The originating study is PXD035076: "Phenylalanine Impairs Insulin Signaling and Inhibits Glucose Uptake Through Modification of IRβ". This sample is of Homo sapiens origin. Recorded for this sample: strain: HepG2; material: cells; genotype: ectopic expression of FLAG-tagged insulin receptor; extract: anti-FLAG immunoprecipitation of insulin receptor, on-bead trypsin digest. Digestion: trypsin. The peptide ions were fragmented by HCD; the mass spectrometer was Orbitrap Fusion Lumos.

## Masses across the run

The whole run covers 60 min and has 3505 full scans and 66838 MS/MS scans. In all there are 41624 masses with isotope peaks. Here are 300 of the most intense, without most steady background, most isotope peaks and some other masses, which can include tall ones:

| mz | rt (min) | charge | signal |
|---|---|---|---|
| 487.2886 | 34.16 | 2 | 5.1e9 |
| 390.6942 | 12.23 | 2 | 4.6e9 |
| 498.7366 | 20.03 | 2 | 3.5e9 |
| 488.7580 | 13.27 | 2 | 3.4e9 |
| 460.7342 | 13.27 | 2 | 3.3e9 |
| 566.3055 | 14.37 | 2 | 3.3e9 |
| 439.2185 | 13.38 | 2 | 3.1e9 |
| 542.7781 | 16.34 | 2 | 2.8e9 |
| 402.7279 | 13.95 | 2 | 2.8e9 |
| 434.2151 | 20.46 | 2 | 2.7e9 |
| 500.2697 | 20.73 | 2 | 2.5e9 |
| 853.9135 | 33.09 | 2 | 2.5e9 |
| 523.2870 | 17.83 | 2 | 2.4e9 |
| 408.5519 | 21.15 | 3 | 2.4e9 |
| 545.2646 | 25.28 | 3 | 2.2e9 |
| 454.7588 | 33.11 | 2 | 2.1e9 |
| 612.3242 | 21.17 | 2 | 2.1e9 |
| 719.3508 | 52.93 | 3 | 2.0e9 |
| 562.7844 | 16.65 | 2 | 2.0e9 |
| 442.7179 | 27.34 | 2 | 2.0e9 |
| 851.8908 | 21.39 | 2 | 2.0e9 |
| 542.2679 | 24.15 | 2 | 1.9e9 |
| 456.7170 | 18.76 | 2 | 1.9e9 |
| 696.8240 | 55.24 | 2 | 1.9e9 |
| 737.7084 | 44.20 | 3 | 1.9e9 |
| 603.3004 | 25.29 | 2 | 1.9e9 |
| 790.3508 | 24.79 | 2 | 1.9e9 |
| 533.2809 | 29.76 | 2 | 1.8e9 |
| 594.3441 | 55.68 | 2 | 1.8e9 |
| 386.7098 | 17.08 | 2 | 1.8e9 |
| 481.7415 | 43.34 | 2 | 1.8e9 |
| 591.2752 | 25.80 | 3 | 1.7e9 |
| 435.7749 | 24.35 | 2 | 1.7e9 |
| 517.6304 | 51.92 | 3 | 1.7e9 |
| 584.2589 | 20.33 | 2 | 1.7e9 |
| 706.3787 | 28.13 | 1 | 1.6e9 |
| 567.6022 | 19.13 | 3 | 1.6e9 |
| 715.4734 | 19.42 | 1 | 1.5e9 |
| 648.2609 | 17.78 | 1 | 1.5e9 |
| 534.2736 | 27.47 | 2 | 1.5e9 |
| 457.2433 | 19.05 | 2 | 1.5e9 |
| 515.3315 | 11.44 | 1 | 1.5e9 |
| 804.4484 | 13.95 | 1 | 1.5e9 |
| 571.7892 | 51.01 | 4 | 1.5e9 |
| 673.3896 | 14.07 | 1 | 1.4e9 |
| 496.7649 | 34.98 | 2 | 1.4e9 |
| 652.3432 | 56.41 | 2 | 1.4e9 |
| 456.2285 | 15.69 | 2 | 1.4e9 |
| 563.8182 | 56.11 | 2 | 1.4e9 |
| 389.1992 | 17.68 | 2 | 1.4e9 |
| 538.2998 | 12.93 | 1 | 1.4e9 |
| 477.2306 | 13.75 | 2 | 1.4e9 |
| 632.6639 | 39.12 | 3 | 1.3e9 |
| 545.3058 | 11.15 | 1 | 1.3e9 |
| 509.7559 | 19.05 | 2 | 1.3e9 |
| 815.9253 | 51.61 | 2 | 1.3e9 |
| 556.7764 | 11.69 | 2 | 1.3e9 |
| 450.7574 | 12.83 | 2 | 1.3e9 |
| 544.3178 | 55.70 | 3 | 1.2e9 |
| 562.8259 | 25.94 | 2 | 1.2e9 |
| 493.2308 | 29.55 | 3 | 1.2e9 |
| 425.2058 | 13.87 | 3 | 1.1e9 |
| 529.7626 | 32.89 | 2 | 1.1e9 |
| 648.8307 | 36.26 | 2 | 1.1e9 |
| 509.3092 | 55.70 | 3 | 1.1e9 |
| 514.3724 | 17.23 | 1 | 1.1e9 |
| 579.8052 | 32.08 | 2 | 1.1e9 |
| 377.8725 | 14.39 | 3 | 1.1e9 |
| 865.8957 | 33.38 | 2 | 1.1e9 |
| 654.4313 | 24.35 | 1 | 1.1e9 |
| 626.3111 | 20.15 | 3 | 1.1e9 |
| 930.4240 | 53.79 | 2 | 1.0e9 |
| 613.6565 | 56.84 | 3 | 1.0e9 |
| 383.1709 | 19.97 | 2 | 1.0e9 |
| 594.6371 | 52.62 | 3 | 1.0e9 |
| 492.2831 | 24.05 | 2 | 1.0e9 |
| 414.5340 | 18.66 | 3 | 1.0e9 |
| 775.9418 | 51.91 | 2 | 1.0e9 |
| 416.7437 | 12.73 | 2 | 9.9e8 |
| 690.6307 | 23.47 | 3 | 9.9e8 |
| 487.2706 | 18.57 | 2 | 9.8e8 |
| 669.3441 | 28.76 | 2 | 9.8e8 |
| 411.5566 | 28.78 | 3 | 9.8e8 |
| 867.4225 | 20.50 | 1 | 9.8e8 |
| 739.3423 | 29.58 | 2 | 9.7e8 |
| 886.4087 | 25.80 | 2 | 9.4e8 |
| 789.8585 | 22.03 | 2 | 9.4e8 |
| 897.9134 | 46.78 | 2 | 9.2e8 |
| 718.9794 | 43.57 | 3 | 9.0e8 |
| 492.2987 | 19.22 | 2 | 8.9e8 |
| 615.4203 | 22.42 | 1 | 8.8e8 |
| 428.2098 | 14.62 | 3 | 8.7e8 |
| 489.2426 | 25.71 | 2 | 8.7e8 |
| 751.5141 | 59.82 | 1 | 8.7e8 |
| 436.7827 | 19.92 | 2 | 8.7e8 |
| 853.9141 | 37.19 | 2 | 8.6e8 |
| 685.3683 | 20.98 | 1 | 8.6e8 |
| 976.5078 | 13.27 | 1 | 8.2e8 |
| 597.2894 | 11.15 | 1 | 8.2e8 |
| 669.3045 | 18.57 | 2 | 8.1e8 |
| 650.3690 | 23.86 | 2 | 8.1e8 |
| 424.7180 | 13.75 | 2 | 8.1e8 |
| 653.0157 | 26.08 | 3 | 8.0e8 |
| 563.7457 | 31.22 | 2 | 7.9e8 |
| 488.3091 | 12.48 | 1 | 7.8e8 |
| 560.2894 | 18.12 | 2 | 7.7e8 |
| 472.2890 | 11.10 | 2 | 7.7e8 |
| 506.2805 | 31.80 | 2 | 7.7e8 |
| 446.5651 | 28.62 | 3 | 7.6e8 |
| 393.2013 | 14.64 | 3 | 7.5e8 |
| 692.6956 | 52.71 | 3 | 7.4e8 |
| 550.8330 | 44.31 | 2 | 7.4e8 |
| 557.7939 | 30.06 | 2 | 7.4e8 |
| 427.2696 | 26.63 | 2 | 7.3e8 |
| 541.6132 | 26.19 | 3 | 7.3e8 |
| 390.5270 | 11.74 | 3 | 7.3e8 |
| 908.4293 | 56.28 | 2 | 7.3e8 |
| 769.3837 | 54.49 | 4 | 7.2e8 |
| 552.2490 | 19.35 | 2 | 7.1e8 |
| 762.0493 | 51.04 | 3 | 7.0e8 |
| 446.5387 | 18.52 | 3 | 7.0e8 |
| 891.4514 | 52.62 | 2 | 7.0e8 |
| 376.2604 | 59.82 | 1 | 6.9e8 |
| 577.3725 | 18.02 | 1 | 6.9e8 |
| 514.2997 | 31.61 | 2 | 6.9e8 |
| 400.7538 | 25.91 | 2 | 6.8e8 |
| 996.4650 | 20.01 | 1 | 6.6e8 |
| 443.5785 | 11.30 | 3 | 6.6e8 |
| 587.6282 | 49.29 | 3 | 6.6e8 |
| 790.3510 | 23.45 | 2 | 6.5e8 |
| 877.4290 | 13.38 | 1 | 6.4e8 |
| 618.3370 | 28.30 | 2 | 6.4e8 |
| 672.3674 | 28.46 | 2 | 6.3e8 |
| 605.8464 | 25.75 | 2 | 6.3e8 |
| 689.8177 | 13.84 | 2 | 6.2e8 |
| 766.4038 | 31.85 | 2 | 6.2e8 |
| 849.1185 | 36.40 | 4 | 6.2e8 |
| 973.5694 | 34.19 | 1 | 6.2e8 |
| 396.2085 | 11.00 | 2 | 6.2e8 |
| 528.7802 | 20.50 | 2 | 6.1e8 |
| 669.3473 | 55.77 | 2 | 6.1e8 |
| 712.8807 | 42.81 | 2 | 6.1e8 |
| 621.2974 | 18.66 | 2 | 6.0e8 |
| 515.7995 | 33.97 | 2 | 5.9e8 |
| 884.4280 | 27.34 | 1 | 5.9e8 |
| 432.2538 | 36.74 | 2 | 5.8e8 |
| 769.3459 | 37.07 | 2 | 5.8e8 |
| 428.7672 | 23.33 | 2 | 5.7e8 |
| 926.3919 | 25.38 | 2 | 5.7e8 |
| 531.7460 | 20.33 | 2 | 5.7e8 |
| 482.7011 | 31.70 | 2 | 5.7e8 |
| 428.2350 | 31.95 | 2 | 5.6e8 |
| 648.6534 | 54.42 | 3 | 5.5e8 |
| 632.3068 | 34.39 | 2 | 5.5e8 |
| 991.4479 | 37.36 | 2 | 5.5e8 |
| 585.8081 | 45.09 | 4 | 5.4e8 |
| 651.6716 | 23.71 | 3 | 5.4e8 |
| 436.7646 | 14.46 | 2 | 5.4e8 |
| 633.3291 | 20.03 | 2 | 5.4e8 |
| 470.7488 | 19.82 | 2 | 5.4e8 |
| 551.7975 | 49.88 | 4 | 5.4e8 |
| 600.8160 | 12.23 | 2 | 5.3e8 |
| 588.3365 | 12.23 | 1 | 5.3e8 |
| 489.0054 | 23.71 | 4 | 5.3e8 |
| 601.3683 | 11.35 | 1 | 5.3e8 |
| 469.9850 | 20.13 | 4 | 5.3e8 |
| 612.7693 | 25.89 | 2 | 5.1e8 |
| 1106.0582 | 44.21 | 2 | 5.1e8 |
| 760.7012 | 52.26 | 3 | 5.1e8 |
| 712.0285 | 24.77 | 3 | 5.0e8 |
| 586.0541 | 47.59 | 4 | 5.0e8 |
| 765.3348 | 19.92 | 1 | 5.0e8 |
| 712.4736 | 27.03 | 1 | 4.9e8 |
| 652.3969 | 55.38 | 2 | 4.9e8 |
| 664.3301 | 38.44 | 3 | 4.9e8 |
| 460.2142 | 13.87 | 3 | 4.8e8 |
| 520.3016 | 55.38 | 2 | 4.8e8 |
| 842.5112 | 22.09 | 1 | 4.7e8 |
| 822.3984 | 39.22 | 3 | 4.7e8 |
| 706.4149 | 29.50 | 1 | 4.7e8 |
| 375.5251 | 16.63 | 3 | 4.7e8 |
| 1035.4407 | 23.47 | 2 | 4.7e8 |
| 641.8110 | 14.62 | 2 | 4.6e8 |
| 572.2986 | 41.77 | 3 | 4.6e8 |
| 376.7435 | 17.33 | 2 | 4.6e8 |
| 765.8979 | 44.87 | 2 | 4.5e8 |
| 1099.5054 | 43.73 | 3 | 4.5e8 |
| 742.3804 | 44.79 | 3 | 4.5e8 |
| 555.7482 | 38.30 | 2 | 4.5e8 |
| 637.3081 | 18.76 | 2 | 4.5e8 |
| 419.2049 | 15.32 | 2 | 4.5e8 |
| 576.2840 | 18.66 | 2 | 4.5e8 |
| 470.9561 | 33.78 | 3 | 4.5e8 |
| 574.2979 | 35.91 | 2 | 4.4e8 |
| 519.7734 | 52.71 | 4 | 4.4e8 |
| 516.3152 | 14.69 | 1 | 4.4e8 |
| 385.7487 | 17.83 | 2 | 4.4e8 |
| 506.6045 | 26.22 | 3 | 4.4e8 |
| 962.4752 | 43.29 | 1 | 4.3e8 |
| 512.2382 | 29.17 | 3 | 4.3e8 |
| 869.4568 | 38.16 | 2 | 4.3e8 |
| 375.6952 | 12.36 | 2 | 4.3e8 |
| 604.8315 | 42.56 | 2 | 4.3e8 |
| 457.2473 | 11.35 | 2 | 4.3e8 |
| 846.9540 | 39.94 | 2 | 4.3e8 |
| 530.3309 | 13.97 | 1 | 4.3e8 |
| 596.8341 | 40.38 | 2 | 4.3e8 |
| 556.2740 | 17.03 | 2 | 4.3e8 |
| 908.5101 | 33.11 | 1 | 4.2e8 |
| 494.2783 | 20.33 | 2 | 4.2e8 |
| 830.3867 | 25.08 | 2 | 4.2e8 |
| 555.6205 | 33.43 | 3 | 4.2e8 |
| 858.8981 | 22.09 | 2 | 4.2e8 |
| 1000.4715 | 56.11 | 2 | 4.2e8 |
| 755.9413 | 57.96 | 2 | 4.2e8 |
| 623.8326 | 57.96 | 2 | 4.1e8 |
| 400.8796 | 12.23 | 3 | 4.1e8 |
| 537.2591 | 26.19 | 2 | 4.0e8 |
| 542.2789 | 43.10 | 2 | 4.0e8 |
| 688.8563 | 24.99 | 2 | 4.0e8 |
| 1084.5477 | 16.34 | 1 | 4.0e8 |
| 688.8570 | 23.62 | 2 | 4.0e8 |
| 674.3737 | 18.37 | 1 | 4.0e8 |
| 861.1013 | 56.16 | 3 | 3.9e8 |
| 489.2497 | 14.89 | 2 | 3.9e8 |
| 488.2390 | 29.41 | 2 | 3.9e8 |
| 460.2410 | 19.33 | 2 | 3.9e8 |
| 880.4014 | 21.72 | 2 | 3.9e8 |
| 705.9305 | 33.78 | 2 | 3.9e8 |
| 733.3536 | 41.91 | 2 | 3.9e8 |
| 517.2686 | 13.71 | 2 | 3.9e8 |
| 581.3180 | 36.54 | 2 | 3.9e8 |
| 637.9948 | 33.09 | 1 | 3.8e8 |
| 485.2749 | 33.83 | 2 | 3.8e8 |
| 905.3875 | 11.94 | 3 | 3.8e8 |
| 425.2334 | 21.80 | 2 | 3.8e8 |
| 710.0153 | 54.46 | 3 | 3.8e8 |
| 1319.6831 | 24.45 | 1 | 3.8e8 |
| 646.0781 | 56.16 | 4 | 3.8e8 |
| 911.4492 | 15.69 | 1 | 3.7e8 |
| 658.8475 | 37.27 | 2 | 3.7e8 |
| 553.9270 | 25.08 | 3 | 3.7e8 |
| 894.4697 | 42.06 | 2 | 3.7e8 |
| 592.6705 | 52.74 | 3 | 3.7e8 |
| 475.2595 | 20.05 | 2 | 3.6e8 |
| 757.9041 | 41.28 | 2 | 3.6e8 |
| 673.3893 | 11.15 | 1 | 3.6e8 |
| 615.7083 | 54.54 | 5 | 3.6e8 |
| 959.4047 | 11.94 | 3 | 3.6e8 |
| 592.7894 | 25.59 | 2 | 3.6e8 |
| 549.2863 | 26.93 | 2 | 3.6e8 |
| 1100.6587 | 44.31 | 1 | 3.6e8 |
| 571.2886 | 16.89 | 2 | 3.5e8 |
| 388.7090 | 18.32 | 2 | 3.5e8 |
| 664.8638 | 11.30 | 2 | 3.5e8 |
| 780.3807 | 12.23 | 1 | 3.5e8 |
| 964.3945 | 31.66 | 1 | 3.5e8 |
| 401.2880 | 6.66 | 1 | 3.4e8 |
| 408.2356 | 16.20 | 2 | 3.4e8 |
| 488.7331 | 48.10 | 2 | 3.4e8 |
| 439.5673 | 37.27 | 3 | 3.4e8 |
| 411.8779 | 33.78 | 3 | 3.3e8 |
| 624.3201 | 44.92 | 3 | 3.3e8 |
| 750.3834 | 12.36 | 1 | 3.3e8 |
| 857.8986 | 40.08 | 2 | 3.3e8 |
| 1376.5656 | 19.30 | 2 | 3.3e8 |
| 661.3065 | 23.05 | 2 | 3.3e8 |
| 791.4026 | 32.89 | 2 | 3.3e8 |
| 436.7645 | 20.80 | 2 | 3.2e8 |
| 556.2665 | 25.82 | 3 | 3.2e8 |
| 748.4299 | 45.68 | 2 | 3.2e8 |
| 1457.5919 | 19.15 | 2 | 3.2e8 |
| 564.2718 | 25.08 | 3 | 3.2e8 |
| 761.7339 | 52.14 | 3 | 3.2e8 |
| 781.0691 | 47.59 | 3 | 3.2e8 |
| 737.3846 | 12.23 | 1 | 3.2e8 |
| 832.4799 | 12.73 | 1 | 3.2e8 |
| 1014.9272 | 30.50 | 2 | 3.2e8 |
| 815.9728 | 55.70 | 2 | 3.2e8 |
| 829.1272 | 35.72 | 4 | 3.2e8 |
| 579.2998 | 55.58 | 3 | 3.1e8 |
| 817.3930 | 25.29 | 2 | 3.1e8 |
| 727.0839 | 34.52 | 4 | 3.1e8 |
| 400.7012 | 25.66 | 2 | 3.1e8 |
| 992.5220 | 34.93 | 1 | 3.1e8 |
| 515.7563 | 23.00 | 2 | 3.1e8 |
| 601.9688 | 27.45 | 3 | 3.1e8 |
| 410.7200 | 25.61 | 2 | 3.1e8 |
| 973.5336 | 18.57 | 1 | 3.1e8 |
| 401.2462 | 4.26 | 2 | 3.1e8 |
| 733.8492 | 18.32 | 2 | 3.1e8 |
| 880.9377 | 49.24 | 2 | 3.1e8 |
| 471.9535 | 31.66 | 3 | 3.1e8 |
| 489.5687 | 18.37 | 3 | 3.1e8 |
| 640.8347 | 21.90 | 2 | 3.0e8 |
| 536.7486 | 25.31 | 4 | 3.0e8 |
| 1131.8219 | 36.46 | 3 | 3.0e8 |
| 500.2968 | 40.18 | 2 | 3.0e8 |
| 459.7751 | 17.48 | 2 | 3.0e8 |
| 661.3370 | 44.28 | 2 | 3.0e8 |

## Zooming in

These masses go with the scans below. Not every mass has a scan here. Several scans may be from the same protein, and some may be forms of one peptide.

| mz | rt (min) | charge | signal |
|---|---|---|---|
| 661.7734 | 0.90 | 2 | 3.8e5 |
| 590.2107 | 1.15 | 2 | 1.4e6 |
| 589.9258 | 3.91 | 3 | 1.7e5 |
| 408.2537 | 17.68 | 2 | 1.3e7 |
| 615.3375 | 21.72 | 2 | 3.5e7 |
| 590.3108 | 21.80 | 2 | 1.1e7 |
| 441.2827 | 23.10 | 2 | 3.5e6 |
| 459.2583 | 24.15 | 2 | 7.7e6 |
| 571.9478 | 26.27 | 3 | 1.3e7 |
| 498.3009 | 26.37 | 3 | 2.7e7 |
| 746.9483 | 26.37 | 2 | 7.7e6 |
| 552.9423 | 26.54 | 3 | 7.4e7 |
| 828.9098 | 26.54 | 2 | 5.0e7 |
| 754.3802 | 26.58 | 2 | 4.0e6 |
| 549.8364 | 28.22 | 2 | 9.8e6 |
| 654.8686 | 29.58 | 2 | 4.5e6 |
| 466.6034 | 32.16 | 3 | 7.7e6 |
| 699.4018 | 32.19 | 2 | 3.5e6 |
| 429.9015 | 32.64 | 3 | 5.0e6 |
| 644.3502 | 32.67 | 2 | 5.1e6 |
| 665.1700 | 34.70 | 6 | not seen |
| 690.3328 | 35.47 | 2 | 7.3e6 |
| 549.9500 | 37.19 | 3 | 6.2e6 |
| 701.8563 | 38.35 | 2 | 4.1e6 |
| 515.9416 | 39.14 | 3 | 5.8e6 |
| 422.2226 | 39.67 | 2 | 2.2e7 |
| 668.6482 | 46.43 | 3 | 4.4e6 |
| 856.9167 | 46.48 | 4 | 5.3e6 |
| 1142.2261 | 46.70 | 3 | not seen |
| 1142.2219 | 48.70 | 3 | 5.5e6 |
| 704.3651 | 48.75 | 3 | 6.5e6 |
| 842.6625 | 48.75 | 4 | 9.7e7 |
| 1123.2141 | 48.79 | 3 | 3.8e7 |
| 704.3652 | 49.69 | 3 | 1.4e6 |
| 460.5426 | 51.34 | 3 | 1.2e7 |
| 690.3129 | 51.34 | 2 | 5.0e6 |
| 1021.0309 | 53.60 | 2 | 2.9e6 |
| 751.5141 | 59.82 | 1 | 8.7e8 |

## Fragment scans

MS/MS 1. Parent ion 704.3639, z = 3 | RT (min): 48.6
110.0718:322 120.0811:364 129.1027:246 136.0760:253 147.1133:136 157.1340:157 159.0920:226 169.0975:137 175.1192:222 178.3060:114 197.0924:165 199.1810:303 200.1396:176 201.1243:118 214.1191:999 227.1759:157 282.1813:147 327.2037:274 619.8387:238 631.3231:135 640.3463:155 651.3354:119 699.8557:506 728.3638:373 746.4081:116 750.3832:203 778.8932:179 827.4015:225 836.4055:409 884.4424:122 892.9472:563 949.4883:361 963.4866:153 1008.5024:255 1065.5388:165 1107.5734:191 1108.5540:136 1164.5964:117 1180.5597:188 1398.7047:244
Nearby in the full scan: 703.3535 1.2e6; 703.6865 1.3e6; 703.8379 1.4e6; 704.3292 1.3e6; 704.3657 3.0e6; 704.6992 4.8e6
Peptide call: VNLID[Carbamidomethyl]TPGHVDFTLEVER (likely)
Fragment ions:
imm. H	110.07
imm. F	120.08
y1	175.12
b2-NH3	197.09
int(LI-CO)	199.18
b2	214.12
int(LI)	227.18
b3	327.20
y11++	651.34
y12++	699.86
y6	746.41
y13++	750.38
y14-H2O++	827.40
y14++	836.41
y15++	892.95
y16++	949.49
y8	1008.50
y9	1107.57
y12	1398.70

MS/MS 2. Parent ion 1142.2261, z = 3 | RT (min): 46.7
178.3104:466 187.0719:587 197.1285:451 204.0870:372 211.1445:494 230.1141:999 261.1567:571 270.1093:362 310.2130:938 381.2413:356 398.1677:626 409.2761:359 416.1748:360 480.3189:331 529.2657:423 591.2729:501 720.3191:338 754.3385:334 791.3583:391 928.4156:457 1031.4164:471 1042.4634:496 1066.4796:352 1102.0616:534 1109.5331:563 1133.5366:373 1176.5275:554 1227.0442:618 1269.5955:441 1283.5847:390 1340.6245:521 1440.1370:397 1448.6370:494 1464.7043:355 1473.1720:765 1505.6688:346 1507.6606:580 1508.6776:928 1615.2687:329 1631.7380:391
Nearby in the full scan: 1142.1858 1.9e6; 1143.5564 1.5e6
Peptide call: VPLVAPEDLRD[Carbamidomethyl]DIIENAPTTHTEEYSGEEK (unlikely); VPLVAPED[Carbamidomethyl]LRDDIIENAPTTHTEEYSGEEK (unlikely); VPLVAPEDLRDD[Carbamidomethyl]IIENAPTTHTEEYSGEEK (unlikely); VPLVAPE[Carbamidomethyl]DLRDDIIENAPTTHTEEYSGEEK (unlikely)
Fragment ions for the first candidate:
b2	197.13
b3	310.21
b4	409.28
b5	480.32
y13++	754.34
y25++	1473.17
y13	1507.66
y26++	1508.68

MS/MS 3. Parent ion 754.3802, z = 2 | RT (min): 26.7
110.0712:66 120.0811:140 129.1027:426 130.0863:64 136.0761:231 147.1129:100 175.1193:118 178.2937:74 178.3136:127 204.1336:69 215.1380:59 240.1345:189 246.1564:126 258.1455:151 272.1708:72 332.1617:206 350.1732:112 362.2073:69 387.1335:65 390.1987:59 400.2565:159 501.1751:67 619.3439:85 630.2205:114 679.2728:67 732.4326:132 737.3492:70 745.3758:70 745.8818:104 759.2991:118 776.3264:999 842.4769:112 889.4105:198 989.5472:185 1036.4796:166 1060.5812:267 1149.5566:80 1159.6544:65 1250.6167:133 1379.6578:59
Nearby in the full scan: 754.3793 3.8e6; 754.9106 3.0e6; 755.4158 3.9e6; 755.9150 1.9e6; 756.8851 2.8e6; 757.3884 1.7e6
Peptide call: KETLFIPC[Carbamidomethyl]ENEK (confident)
Fragment ions:
imm. F	120.08
y1-H2O	129.10
y1-NH3	130.09
y1	147.11
int(TL)	215.14
b2-H2O	240.13
b2	258.15
int(TLF)	362.21
int(PC[Carbamidomethyl]E)	387.13
y3	390.20
int(PC[Carbamidomethyl]EN)	501.18
b5	619.34
int(PC[Carbamidomethyl]ENE)	630.22
y5	679.27
b6	732.43
prec-H2O++	745.38
prec-H2O++ isotope	745.88
y6-NH3	759.30
y6	776.33
y7	889.41
y8	1036.48
y9	1149.56
y10	1250.62
y11	1379.66

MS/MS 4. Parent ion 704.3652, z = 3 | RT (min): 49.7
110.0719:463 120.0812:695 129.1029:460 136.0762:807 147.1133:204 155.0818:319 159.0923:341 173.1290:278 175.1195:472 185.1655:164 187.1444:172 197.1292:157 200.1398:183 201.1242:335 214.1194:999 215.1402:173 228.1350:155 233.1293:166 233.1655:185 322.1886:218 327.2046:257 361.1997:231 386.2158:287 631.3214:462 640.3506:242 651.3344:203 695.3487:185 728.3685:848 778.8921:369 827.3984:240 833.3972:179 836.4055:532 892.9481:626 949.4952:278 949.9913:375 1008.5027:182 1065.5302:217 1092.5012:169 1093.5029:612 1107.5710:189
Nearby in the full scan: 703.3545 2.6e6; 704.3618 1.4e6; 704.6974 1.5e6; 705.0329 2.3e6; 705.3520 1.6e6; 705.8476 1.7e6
Peptide call: VNLIDTPGH[Carbamidomethyl]VDFTLEVER (likely)
Fragment ions:
imm. H	110.07
imm. F	120.08
int(PG)	155.08
y1	175.12
int(TL-CO)	187.14
int(TL-H2O)	197.13
int(NL-CO)	200.14
b2	214.12
int(TL)	215.14
int(NL)	228.14
b3	327.20
y10++	651.33
y12++	728.37
y13++	778.89
y14-H2O++	827.40
y14++	836.41
y15++	892.95
y16++	949.50
y16++ isotope	949.99
y8	1008.50
y9	1107.57

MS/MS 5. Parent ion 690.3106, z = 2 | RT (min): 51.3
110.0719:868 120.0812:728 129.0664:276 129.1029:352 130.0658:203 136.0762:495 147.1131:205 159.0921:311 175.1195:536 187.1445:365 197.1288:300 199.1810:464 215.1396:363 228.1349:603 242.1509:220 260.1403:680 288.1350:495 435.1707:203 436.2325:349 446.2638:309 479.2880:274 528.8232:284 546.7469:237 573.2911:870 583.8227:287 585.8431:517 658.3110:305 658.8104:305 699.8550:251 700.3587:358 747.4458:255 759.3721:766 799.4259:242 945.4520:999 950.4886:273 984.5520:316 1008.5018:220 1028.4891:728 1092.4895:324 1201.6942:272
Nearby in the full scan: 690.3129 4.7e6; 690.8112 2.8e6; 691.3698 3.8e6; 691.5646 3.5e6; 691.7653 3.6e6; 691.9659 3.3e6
Peptide call: TWM[Oxidation]WWHNFR (confident)
Fragment ions:
imm. H	110.07
imm. F	120.08
imm. W	159.09
y1	175.12
a2	260.14
b2	288.14
b3	435.17
y3	436.23
y7++	546.75
y4	573.29
prec-CH4SO++	658.31
prec-CH4SO++ isotope	658.81
y5	759.37
y6	945.45
y7-CH4SO	1028.49
y7	1092.49

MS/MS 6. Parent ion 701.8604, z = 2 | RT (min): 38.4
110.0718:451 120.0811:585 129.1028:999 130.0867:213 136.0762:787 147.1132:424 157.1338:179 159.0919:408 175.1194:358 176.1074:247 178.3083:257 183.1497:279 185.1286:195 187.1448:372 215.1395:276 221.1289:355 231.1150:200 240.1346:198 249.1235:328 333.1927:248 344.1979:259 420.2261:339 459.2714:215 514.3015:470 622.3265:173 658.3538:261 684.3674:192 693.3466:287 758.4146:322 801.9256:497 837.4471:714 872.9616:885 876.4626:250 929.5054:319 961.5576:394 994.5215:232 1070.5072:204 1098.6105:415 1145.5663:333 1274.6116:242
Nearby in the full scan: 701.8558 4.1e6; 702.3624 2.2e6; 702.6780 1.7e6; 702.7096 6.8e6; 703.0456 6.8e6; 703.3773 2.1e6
Peptide call: KEGSSFAYISWK (probable)
Fragment ions:
imm. F	120.08
y1-H2O	129.10
y1-NH3	130.09
imm. Y	136.08
y1	147.11
imm. W	159.09
b2-H2O	240.13
y2	333.19
y3	420.23
prec-NH3++	693.35
y10	1145.57
y11	1274.61

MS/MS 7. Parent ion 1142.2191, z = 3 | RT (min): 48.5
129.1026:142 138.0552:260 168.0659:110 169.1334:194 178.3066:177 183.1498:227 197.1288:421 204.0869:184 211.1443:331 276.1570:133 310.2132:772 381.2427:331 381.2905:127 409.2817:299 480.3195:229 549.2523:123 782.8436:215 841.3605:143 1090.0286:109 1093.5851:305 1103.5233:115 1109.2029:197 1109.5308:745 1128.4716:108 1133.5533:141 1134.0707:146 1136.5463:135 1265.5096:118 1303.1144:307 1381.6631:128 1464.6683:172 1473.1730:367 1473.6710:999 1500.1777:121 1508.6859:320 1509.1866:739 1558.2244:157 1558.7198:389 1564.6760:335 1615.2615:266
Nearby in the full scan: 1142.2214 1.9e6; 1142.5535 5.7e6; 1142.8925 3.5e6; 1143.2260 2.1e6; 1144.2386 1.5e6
Peptide call: VPLVAPEDLRDDIIENAPTTHTE[Carbamidomethyl]EYSGEEK (unlikely)
Fragment ions:
y1-H2O	129.10
a2	169.13
int(PL-CO)	183.15
b2	197.13
int(PL)	211.14
y2	276.16
b3	310.21
b4	409.28
b5	480.32
y5	549.25
y13++	782.84
y7	841.36
y29+++	1109.20
y29+++ isotope	1109.53
y9	1128.47
prec-NH3+++	1136.55
y25-NH3++	1464.67
y25++	1473.17
y25++ isotope	1473.67
y26-NH3++	1500.18
y26++	1508.69
y26++ isotope	1509.19
y27++	1558.22
y27++ isotope	1558.72
y13	1564.68

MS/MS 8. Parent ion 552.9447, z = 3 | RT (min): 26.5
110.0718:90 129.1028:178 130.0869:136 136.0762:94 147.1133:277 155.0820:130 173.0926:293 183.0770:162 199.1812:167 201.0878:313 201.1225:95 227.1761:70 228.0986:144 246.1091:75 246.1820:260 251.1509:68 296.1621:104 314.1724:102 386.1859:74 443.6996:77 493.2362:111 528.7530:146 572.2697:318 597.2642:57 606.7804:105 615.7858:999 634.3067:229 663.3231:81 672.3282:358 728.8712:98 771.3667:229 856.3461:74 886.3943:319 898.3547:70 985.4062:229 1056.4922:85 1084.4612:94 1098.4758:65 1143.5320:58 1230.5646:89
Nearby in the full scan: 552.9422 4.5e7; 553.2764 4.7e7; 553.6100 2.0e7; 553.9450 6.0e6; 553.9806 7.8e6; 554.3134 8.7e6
Peptide call: EALLSSAVDHGSDEVK (confident)
Fragment ions:
imm. H	110.07
y1-H2O	129.10
y1-NH3	130.09
y1	147.11
a2	173.09
b2-H2O	183.08
int(LL-CO)	199.18
b2	201.09
int(LS)	201.12
int(LL)	227.18
int(SSA-H2O)	228.10
int(SSA)	246.11
y2	246.18
b3-H2O	296.16
b3	314.17
y7++	386.19
y8++	443.70
y9++	493.24
y10++	528.75
y11++	572.27
y12-H2O++	606.78
y12++	615.79
y6	634.31
y13-H2O++	663.32
y13++	672.33
y14++	728.87
y7	771.37
y8	886.39
y10	1056.49
y11	1143.53
y12	1230.56

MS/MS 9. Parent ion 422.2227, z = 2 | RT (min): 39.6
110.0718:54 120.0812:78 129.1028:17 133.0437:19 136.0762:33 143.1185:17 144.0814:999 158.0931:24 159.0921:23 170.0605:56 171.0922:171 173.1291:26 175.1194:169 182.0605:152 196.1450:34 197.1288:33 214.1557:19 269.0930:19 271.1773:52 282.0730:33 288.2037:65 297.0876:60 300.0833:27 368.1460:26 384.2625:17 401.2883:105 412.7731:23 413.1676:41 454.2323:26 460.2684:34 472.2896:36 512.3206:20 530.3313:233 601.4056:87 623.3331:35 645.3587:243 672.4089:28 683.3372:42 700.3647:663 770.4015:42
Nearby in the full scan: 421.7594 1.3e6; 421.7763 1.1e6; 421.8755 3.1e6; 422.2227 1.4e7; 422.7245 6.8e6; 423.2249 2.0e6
Peptide call: [Gln->pyro-Glu]-QMAELLR (confident)
Fragment ions:
y1-NH3	158.09
y1	175.12
y2-NH3	271.18
y2	288.20
b3-NH3	297.09
y3-NH3	384.26
y3	401.29
y4-H2O	512.32
y4	530.33

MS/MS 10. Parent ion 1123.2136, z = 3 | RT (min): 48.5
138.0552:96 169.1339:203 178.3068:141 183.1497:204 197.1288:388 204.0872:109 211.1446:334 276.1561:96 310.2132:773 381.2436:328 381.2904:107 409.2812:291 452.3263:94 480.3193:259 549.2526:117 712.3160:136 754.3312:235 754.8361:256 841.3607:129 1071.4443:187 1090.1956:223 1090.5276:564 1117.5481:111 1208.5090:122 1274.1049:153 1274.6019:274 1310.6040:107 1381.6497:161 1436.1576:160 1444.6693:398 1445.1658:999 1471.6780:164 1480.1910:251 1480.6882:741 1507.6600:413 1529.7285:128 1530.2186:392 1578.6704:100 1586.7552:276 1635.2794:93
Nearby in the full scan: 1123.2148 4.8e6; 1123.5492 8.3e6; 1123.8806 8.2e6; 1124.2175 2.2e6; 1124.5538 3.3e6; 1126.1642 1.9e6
Peptide call: VPLVAPEDLRDDIIENAPTTHTEEYSGEEK (probable)
Fragment ions:
a2	169.13
int(PL-CO)	183.15
b2	197.13
int(PL)	211.14
y2	276.16
b3	310.21
b4	409.28
a5	452.33
b5	480.32
y5	549.25
y6	712.32
y13++	754.33
y13++ isotope	754.84
y7	841.36
y9	1071.44
y29+++	1090.20
y29+++ isotope	1090.53
prec-NH3+++	1117.55
y10	1208.51
y22++	1274.10
y22++ isotope	1274.60
y25-NH3++	1436.16
y25++	1444.67
y25++ isotope	1445.17
y26-NH3++	1471.68
y26++	1480.19
y26++ isotope	1480.69
y13	1507.66

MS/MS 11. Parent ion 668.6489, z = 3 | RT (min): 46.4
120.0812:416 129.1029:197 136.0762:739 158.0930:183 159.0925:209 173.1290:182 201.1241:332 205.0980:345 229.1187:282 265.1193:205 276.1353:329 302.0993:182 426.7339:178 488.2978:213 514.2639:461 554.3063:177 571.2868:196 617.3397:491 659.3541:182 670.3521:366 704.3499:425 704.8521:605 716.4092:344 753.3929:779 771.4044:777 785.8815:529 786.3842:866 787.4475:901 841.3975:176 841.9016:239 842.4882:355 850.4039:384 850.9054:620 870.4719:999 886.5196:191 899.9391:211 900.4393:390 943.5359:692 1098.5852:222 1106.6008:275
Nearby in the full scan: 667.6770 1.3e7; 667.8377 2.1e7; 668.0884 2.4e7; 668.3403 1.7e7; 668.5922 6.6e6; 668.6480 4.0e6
Peptide call: not identified

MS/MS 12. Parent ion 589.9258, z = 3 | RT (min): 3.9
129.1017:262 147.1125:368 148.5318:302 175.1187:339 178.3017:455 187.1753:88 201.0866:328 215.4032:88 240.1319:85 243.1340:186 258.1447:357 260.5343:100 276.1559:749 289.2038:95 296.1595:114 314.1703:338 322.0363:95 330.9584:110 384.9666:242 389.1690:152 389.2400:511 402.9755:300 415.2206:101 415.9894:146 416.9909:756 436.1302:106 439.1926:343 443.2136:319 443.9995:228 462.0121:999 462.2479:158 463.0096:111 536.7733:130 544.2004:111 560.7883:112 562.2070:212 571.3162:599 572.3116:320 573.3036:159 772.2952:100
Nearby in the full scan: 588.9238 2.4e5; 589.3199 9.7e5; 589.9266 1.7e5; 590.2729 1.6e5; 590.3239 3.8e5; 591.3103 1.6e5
Peptide call: not identified

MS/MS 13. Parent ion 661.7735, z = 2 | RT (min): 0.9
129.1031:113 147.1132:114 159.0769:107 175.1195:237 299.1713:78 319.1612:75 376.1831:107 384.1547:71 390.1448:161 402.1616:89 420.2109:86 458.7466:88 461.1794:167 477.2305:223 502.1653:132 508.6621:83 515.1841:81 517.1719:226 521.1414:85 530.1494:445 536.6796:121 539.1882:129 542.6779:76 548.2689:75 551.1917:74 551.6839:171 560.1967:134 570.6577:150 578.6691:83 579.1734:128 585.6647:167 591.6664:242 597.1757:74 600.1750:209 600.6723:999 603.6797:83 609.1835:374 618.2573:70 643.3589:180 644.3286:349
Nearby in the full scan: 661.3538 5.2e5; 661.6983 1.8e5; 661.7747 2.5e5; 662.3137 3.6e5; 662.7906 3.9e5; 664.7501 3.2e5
Peptide call: DADSDENDKGEK (possible)
Fragment ions:
y1-H2O	129.10
y1	147.11
a2	159.08
b10-H2O++	515.18

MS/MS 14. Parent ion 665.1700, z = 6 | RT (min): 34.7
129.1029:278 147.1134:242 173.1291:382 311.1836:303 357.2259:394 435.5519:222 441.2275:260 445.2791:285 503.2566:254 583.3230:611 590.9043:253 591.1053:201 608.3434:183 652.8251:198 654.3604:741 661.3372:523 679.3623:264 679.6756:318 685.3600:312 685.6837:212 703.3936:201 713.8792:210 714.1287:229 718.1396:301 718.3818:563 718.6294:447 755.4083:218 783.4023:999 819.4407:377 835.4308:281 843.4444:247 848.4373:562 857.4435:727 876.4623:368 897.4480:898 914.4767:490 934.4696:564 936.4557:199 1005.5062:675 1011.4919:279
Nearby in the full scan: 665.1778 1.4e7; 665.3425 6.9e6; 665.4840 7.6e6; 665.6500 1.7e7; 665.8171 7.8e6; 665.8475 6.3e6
Peptide call: SLRPEAENNPGLPQPALGEM[Oxidation]IQMAGEIADGMAYLAANK as its M+2 isotope (unlikely); SLRPEAENNPGLPQPALGEMIQM[Oxidation]AGEIADGMAYLAANK as its M+2 isotope (unlikely); SLRPEAENNPGLPQPALGEMIQMAGEIADGM[Oxidation]AYLAAN[Deamidated]K as its M+1 isotope (unlikely)
Fragment ions for the first candidate:
y1-H2O	129.10
y1	147.11
a2	173.13
b3	357.23
b5	583.32
b6	654.36
a7	755.41
b7	783.40
b8	897.45
b9	1011.49

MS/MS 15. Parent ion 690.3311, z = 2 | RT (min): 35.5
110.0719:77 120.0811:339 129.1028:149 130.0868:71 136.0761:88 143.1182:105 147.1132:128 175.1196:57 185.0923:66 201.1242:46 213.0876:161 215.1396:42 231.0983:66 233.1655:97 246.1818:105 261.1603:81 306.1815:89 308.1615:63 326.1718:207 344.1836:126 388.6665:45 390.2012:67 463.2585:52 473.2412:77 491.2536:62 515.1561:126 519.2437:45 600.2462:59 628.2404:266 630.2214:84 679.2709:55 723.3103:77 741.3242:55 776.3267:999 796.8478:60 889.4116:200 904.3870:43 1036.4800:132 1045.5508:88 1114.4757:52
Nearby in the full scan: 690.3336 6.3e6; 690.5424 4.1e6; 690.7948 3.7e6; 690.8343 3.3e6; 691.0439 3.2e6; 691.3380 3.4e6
Against scan 3, the neutral mass is about 128.10 Da lighter. Shared peaks include that scan's y1, y3, y5, y6, y7 and y8. Shifted by that mass: scan 3's b5 to 491.25 (b4 here).
Peptide call: ETLFIPC[Carbamidomethyl]ENEK (confident)
Fragment ions:
imm. F	120.08
y1-H2O	129.10
y1-NH3	130.09
y1	147.11
b2-H2O	213.09
int(TL)	215.14
b2	231.10
int(LF-CO)	233.17
int(LF)	261.16
b3-H2O	326.17
b3	344.18
y6++	388.67
y3	390.20
a4	463.26
b4-H2O	473.24
b4	491.25
y4	519.24
int(PC[Carbamidomethyl]ENE)	630.22
y5	679.27
y6	776.33
y7	889.41
y8	1036.48

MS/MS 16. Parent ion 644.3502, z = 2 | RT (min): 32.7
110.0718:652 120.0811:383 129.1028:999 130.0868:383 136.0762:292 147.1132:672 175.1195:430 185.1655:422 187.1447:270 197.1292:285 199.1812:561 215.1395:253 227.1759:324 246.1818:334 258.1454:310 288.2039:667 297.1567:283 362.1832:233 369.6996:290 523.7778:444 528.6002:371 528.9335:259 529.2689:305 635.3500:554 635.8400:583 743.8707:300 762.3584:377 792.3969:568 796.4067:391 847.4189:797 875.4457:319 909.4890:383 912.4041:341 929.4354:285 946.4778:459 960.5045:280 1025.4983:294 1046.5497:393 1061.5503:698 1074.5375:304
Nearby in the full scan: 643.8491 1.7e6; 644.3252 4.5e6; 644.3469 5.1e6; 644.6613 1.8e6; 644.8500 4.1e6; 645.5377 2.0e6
Peptide call: QLHLC[Carbamidomethyl]YNIVK (confident)
Fragment ions:
imm. H	110.07
y1-H2O	129.10
y1-NH3	130.09
imm. Y	136.08
y1	147.11
y2	246.18
b3-NH3	362.18
y8++	523.78
prec-H2O++	635.35
prec-NH3++	635.84
y6	796.41
y7	909.49
b7-NH3	912.40
b7	929.44
b8-NH3	1025.50
y8	1046.55

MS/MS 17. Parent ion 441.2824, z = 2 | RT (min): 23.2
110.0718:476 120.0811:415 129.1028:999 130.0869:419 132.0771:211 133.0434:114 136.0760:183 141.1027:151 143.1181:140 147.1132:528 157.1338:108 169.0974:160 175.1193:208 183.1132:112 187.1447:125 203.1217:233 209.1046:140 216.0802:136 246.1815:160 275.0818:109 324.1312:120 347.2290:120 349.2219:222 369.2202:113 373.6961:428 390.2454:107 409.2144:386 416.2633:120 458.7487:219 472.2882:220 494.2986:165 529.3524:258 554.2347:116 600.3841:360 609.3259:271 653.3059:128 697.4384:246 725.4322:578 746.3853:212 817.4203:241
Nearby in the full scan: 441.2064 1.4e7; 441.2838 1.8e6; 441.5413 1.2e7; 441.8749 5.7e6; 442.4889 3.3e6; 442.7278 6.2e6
Peptide call: IAPAIQLR (confident)
Fragment ions:
a2	157.13
y1	175.12
y6++	349.22
y3	416.26
y4	529.35
y5	600.38
y6	697.44
Looks chimeric with: NC[Carbamidomethyl]MVAHDFTVK, 3+, precursor 441.21. Ions: y1 147.11, y2 246.18, b2 275.08, y3 347.23, y4 494.30, y5 609.33, y6 746.39, y7 817.42

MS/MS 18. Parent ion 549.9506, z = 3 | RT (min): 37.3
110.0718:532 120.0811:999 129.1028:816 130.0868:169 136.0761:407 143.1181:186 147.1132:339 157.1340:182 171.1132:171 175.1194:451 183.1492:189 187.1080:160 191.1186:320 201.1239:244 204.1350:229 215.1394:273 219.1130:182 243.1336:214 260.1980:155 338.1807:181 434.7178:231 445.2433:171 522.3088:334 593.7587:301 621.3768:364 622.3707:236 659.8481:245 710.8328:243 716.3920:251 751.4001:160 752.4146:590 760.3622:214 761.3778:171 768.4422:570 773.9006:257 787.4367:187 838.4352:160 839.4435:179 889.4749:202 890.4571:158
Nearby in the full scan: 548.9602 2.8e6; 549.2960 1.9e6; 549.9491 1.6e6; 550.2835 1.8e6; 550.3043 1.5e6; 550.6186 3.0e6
Peptide call: KVETDWHMVYLAR (confident)
Fragment ions:
imm. H	110.07
imm. Y	136.08
y1	175.12
y7++	445.24
y4	522.31
y5	621.38
y11++	710.83
y6	752.41
y12++	760.36
y7	889.47

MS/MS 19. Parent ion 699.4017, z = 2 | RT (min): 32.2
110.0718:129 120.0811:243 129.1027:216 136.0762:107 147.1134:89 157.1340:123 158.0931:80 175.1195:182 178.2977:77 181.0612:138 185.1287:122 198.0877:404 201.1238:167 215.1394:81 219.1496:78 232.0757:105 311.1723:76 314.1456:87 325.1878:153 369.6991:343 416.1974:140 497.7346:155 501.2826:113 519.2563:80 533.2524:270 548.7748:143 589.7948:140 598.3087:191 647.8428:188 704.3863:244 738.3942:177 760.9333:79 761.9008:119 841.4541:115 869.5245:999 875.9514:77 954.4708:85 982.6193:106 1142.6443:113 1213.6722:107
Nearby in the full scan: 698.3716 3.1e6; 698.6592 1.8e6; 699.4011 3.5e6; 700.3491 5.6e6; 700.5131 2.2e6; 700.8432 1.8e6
Peptide call: ALAC[Carbamidomethyl]IPVQELKR (probable)
Fragment ions:
a2	157.13
y1-NH3	158.09
y1	175.12
b2	185.13
int(PVQ)	325.19
b4	416.20
y7	869.52
y8	982.62
y9	1142.64
y10	1213.67

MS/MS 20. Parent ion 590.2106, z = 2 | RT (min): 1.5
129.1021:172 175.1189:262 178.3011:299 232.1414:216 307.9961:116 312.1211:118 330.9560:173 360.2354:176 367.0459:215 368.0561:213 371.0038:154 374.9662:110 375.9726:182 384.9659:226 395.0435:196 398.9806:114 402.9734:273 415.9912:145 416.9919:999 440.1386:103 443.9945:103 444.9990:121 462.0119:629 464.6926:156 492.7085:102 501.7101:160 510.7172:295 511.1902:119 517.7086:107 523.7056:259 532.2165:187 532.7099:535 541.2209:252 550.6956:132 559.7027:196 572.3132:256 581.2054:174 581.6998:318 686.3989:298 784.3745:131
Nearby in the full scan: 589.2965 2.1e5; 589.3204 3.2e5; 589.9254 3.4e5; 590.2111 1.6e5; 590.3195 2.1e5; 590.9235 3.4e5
Peptide call: unknown

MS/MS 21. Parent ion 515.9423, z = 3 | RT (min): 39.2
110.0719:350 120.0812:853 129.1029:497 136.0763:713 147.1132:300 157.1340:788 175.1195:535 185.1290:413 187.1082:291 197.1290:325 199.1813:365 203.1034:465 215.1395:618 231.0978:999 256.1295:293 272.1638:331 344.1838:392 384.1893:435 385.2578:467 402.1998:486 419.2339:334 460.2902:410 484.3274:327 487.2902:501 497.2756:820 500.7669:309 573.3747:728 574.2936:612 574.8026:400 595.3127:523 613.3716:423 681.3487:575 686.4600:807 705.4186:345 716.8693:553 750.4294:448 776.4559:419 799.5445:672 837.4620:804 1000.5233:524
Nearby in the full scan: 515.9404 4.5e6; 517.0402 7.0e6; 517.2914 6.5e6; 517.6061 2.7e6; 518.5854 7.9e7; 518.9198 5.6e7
Peptide call: LADVFYSHEVPLR (confident)
Fragment ions:
imm. H	110.07
imm. F	120.08
imm. Y	136.08
a2	157.13
y1	175.12
b2	185.13
int(VP)	197.13
a3	272.16
y3	385.26
y7++	419.23
y4	484.33
y8++	500.77
y5	613.37
y11++	681.35
y12++	716.87
y6	750.43
y7	837.46
y8	1000.52
Looks chimeric with: TEIIILATR, 2+, precursor 515.32. Ions: b2 231.10, b3 344.18, y4 460.29, y5 573.37, y6 686.46, y7 799.54

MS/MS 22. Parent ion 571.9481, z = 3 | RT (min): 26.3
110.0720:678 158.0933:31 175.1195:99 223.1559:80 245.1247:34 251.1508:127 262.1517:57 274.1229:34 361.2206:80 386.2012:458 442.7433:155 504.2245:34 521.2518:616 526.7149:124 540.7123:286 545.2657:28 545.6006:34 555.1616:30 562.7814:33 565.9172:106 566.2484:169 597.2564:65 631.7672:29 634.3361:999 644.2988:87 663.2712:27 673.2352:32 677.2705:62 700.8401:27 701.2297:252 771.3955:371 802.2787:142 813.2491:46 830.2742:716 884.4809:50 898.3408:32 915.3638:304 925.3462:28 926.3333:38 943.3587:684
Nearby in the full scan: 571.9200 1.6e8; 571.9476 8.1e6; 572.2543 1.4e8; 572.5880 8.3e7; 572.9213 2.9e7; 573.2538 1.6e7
Peptide call: FPESSAVQSSSFERR (unlikely); EALLSSAVD[Carbamidomethyl]HGSDEVK (unlikely); EALLSSAVDHGSD[Carbamidomethyl]EVK (unlikely); EALLSSAVDH[Carbamidomethyl]GSDEVK (unlikely)
Fragment ions for the first candidate:
y1-NH3	158.09
y1	175.12
b2	245.12

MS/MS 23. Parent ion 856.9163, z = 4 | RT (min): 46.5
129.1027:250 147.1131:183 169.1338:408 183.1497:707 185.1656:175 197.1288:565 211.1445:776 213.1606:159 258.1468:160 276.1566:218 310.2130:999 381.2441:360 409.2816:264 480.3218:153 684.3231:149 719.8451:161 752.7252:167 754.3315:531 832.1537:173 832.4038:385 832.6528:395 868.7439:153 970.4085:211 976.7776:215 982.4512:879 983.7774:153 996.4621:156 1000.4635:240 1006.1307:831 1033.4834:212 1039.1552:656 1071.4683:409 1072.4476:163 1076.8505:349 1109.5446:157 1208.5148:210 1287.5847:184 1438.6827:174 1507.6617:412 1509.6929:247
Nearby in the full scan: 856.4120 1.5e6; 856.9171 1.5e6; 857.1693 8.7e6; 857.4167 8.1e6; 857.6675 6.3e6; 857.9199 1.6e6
Peptide call: unassigned

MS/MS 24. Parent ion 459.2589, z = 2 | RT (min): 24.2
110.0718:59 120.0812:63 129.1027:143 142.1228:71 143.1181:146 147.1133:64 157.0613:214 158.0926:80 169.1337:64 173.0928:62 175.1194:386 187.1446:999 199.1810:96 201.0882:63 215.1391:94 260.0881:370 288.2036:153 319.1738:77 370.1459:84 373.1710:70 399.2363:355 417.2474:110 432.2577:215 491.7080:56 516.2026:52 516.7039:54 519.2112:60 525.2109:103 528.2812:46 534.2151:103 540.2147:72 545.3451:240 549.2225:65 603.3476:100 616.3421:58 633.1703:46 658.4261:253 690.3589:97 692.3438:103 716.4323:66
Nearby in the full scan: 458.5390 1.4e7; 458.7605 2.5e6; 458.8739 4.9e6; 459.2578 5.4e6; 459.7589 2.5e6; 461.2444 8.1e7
Peptide call: SD[Carbamidomethyl]LLLSGR (possible); [Carbamidomethyl]-SDLLLSGR (unlikely)
Fragment ions for the first candidate:
y1-NH3	158.09
y1	175.12
b2	260.09
y3	319.17
b3	373.17
y4	432.26
y5	545.35
y6	658.43

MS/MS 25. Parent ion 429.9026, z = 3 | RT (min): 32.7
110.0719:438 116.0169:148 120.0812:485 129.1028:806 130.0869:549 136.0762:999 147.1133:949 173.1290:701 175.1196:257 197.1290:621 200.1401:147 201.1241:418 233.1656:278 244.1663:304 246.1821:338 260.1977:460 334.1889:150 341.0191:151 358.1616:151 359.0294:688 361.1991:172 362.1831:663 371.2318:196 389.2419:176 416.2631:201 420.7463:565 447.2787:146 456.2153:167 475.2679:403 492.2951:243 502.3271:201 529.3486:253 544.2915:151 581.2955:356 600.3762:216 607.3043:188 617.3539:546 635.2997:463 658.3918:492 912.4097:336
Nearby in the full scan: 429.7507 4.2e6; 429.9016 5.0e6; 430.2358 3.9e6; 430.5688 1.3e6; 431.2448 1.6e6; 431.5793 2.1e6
Peptide call: QLHLC[Carbamidomethyl]YNIVK (probable)
Fragment ions:
imm. H	110.07
y1-H2O	129.10
y1-NH3	130.09
imm. Y	136.08
y1	147.11
y2	246.18
b3-H2O	361.20
b3-NH3	362.18
b7-H2O++	456.22
b4-NH3	475.27
b4	492.30
b5-NH3	635.30
b7-NH3	912.41

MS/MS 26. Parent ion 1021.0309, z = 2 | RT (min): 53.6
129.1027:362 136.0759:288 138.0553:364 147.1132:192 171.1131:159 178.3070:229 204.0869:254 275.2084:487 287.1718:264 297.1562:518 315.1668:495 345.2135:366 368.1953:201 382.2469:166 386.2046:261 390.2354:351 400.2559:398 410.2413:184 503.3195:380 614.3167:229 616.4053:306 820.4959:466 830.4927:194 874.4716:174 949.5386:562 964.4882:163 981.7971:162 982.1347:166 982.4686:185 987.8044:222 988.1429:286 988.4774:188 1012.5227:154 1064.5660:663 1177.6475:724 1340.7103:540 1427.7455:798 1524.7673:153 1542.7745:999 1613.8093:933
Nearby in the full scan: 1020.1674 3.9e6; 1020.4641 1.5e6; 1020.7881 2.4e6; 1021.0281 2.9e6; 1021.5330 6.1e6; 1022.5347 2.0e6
Peptide call: LGGSLADSYLDEGFLLDKK (confident)
Fragment ions:
y1-H2O	129.10
imm. Y	136.08
y1	147.11
b2	171.11
y2	275.21
a4	287.17
b4-H2O	297.16
b4	315.17
y3	390.24
b5-H2O	410.24
y4	503.32
b7	614.32
y5	616.41
y7	820.50
y8	949.54
y18++	964.49
prec-NH3++	1012.52
y9	1064.57
y10	1177.65
y11	1340.71
y12	1427.75
y13-H2O	1524.77
y13	1542.77
y14	1613.81

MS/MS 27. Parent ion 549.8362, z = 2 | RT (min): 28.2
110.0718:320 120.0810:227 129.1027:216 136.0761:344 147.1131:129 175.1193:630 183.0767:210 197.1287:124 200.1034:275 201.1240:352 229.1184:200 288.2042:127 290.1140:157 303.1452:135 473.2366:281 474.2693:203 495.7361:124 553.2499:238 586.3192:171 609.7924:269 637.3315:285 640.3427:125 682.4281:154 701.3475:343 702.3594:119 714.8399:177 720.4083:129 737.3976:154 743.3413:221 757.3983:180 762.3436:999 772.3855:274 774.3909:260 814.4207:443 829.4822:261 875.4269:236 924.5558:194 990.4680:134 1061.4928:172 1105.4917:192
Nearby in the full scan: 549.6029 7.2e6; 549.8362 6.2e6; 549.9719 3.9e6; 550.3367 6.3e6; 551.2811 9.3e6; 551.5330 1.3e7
Peptide call: IRDLIAIER (probable)
Fragment ions:
y1	175.12
b6	682.43
y7	829.48
b8	924.56

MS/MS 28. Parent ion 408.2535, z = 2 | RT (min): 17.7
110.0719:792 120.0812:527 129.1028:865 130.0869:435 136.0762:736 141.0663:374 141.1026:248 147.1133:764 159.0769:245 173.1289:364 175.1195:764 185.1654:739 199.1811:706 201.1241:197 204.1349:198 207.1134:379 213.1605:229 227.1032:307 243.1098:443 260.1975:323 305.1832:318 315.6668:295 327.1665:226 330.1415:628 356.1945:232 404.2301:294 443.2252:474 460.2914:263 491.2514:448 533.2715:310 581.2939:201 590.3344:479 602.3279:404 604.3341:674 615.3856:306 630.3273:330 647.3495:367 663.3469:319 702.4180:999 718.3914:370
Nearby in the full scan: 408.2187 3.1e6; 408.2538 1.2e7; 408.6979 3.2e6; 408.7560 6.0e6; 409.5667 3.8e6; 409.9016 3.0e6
Peptide call: QNSLILK (possible); QNSILIK (possible); QQVSLLK (unlikely)
Fragment ions for the first candidate:
y1-H2O	129.10
y1-NH3	130.09
y1	147.11
b2	243.11
y2	260.20
b3	330.14
b4	443.23

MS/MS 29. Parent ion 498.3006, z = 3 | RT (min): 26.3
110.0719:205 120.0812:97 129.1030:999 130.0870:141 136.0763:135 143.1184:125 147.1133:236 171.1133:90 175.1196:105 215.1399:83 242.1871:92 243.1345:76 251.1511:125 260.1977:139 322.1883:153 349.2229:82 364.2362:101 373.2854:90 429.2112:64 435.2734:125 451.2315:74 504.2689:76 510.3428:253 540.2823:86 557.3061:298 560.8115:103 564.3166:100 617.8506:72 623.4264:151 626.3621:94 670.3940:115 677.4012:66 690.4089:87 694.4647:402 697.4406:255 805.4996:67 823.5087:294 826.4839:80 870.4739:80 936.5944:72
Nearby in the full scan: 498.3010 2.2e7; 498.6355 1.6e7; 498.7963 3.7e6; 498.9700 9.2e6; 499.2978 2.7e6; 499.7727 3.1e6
Peptide call: LKGSGNLEAIHIIK (confident)
Fragment ions:
imm. H	110.07
y1-H2O	129.10
y1-NH3	130.09
y1	147.11
int(LE-CO)	215.14
b2	242.19
int(LE)	243.13
int(IH)	251.15
y2	260.20
int(AIH)	322.19
int(IHI)	364.24
y3	373.29
int(AIHI)	435.27
int(EAIH)	451.23
y4	510.34
b6-NH3	540.28
b6	557.31
b11++	560.81
y12-NH3++	617.85
y5	623.43
y12++	626.36
b7	670.39
y13++	690.41
y6	694.46
y7-H2O	805.50
y7	823.51
b9	870.47
y8	936.59

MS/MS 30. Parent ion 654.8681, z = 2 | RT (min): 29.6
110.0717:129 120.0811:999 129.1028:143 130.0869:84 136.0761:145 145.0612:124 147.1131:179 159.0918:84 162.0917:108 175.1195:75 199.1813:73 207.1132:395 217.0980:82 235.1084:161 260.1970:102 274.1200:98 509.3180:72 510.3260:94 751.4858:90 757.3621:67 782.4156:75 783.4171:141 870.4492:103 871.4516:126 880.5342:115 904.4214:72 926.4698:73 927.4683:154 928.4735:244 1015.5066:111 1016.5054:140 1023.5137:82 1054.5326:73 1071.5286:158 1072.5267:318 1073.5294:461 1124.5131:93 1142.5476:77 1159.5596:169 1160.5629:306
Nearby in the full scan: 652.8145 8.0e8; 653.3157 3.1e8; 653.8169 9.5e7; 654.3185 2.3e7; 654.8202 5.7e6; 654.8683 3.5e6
Peptide call: GSGNLEAIH[Carbamidomethyl]IIK (unlikely)
Fragment ions:
imm. H	110.07
y1-H2O	129.10
y1-NH3	130.09
b2	145.06
y1	147.11
y2	260.20
y6	751.49
y7	880.53

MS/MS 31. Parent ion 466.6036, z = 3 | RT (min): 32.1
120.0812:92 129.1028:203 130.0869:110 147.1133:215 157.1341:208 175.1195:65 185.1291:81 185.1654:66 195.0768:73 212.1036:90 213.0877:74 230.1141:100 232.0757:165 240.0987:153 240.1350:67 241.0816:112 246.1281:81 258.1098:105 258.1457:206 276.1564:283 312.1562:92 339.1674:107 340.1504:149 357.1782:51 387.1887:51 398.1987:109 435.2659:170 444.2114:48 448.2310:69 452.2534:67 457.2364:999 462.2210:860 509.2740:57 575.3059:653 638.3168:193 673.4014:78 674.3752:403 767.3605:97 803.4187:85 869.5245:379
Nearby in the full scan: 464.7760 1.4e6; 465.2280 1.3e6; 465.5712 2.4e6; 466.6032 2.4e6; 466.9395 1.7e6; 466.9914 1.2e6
The same neutral mass as scan 19, in a different charge state and at about the same time. Recurring here: that scan's b2, y1 and y7.
Peptide call: ALAC[Carbamidomethyl]IPVQELKR (probable)
Fragment ions:
a2	157.13
y1	175.12
b2	185.13
y7++	435.27
y5	673.40
y7	869.52

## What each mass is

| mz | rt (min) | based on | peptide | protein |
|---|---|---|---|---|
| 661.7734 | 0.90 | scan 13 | DADSDENDKGEK (uncertain) | PUM1, if the peptide is right |
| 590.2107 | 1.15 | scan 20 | no label | - |
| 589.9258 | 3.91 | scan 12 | no label | - |
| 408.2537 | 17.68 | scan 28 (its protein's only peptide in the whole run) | QNSLILK (I or L uncertain) | ZNF132 (or a close relative) (rests on one peptide) |
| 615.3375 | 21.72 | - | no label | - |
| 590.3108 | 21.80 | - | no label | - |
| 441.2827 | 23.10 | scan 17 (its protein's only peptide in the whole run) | IAPAIQLR | SUPT20HL1 (rests on one peptide) |
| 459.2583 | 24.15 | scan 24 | SD[Carbamidomethyl]LLLSGR (only a guess) | PRMT5, if the peptide is right |
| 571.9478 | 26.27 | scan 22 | FPESSAVQSSSFERR (only a guess) | - |
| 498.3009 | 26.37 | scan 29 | LKGSGNLEAIHIIK | CCT2 |
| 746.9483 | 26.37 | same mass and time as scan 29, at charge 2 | LKGSGNLEAIHIIK | CCT2 |
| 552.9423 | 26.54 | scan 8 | EALLSSAVDHGSDEVK | CCT2 |
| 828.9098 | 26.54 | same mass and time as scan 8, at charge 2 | EALLSSAVDHGSDEVK | CCT2 |
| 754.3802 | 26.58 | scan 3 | KETLFIPC[Carbamidomethyl]ENEK | NGLY1 |
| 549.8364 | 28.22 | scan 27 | IRDLIAIER | NGLY1 |
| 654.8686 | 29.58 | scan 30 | GSGNLEAIH[Carbamidomethyl]IIK (only a guess) | CCT2, if the peptide is right |
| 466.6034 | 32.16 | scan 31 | ALAC[Carbamidomethyl]IPVQELKR | NGLY1 |
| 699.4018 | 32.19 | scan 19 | ALAC[Carbamidomethyl]IPVQELKR | NGLY1 |
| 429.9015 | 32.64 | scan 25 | QLHLC[Carbamidomethyl]YNIVK | NGLY1 |
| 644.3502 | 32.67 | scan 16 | QLHLC[Carbamidomethyl]YNIVK | NGLY1 |
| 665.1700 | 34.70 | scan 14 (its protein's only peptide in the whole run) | SLRPEAENNPGLPQPALGEM[Oxidation]IQMAGEIADGMAYLAANK as its M+2 isotope (only a guess) | INSRR, if the peptide is right (rests on one peptide) |
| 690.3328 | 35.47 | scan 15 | ETLFIPC[Carbamidomethyl]ENEK | NGLY1 |
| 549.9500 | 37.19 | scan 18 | KVETDWHMVYLAR | NGLY1 |
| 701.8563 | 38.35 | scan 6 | KEGSSFAYISWK | NGLY1 |
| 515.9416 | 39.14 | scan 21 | LADVFYSHEVPLR | UGGT2 |
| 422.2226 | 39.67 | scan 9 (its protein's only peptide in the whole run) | [Gln->pyro-Glu]-QMAELLR | TSNARE1 (rests on one peptide) |
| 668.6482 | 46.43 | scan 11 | no label | - |
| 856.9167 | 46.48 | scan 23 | no label | - |
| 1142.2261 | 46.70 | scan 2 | VPLVAPEDLRD[Carbamidomethyl]DIIENAPTTHTEEYSGEEK (only a guess) | PRMT5, if the peptide is right |
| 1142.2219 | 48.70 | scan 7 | VPLVAPEDLRDDIIENAPTTHTE[Carbamidomethyl]EYSGEEK (only a guess) | PRMT5, if the peptide is right |
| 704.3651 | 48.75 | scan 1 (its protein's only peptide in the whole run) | VNLID[Carbamidomethyl]TPGHVDFTLEVER (uncertain) | GFM2, if the peptide is right (rests on one peptide) |
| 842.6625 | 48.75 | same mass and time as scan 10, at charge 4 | VPLVAPEDLRDDIIENAPTTHTEEYSGEEK | PRMT5 |
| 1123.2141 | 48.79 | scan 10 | VPLVAPEDLRDDIIENAPTTHTEEYSGEEK | PRMT5 |
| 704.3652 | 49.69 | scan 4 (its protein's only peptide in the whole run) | VNLIDTPGH[Carbamidomethyl]VDFTLEVER (uncertain) | GFM2, if the peptide is right (rests on one peptide) |
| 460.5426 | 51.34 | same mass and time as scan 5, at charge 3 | TWM[Oxidation]WWHNFR | PRMT5 |
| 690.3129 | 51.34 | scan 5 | TWM[Oxidation]WWHNFR | PRMT5 |
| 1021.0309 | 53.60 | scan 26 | LGGSLADSYLDEGFLLDKK | CCT2 |
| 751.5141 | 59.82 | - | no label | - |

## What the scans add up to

- Scans 3, 6, 15, 16, 18, 19, 25, 27 and 31: 7 peptides of Peptide-N(4)-(N-acetyl-beta-glucosaminyl)asparagine amidase (NGLY1, Q96IV0). These scans cover residues 101-109, 194-205, 477-488, 492-501 and 530-554 of its 654 residues.
- Scans 5 and 10: 2 peptides of Protein arginine N-methyltransferase 5 (PRMT5, O14744). These scans cover residues 155-193 of its 637 residues. Scans 2, 7 and 24 may belong here too.
- Scans 8, 26 and 29: 3 peptides of T-complex protein 1 subunit beta (CCT2, P78371). These scans cover residues 139-154, 190-203 and 205-223 of its 535 residues. Scan 30 may belong here too.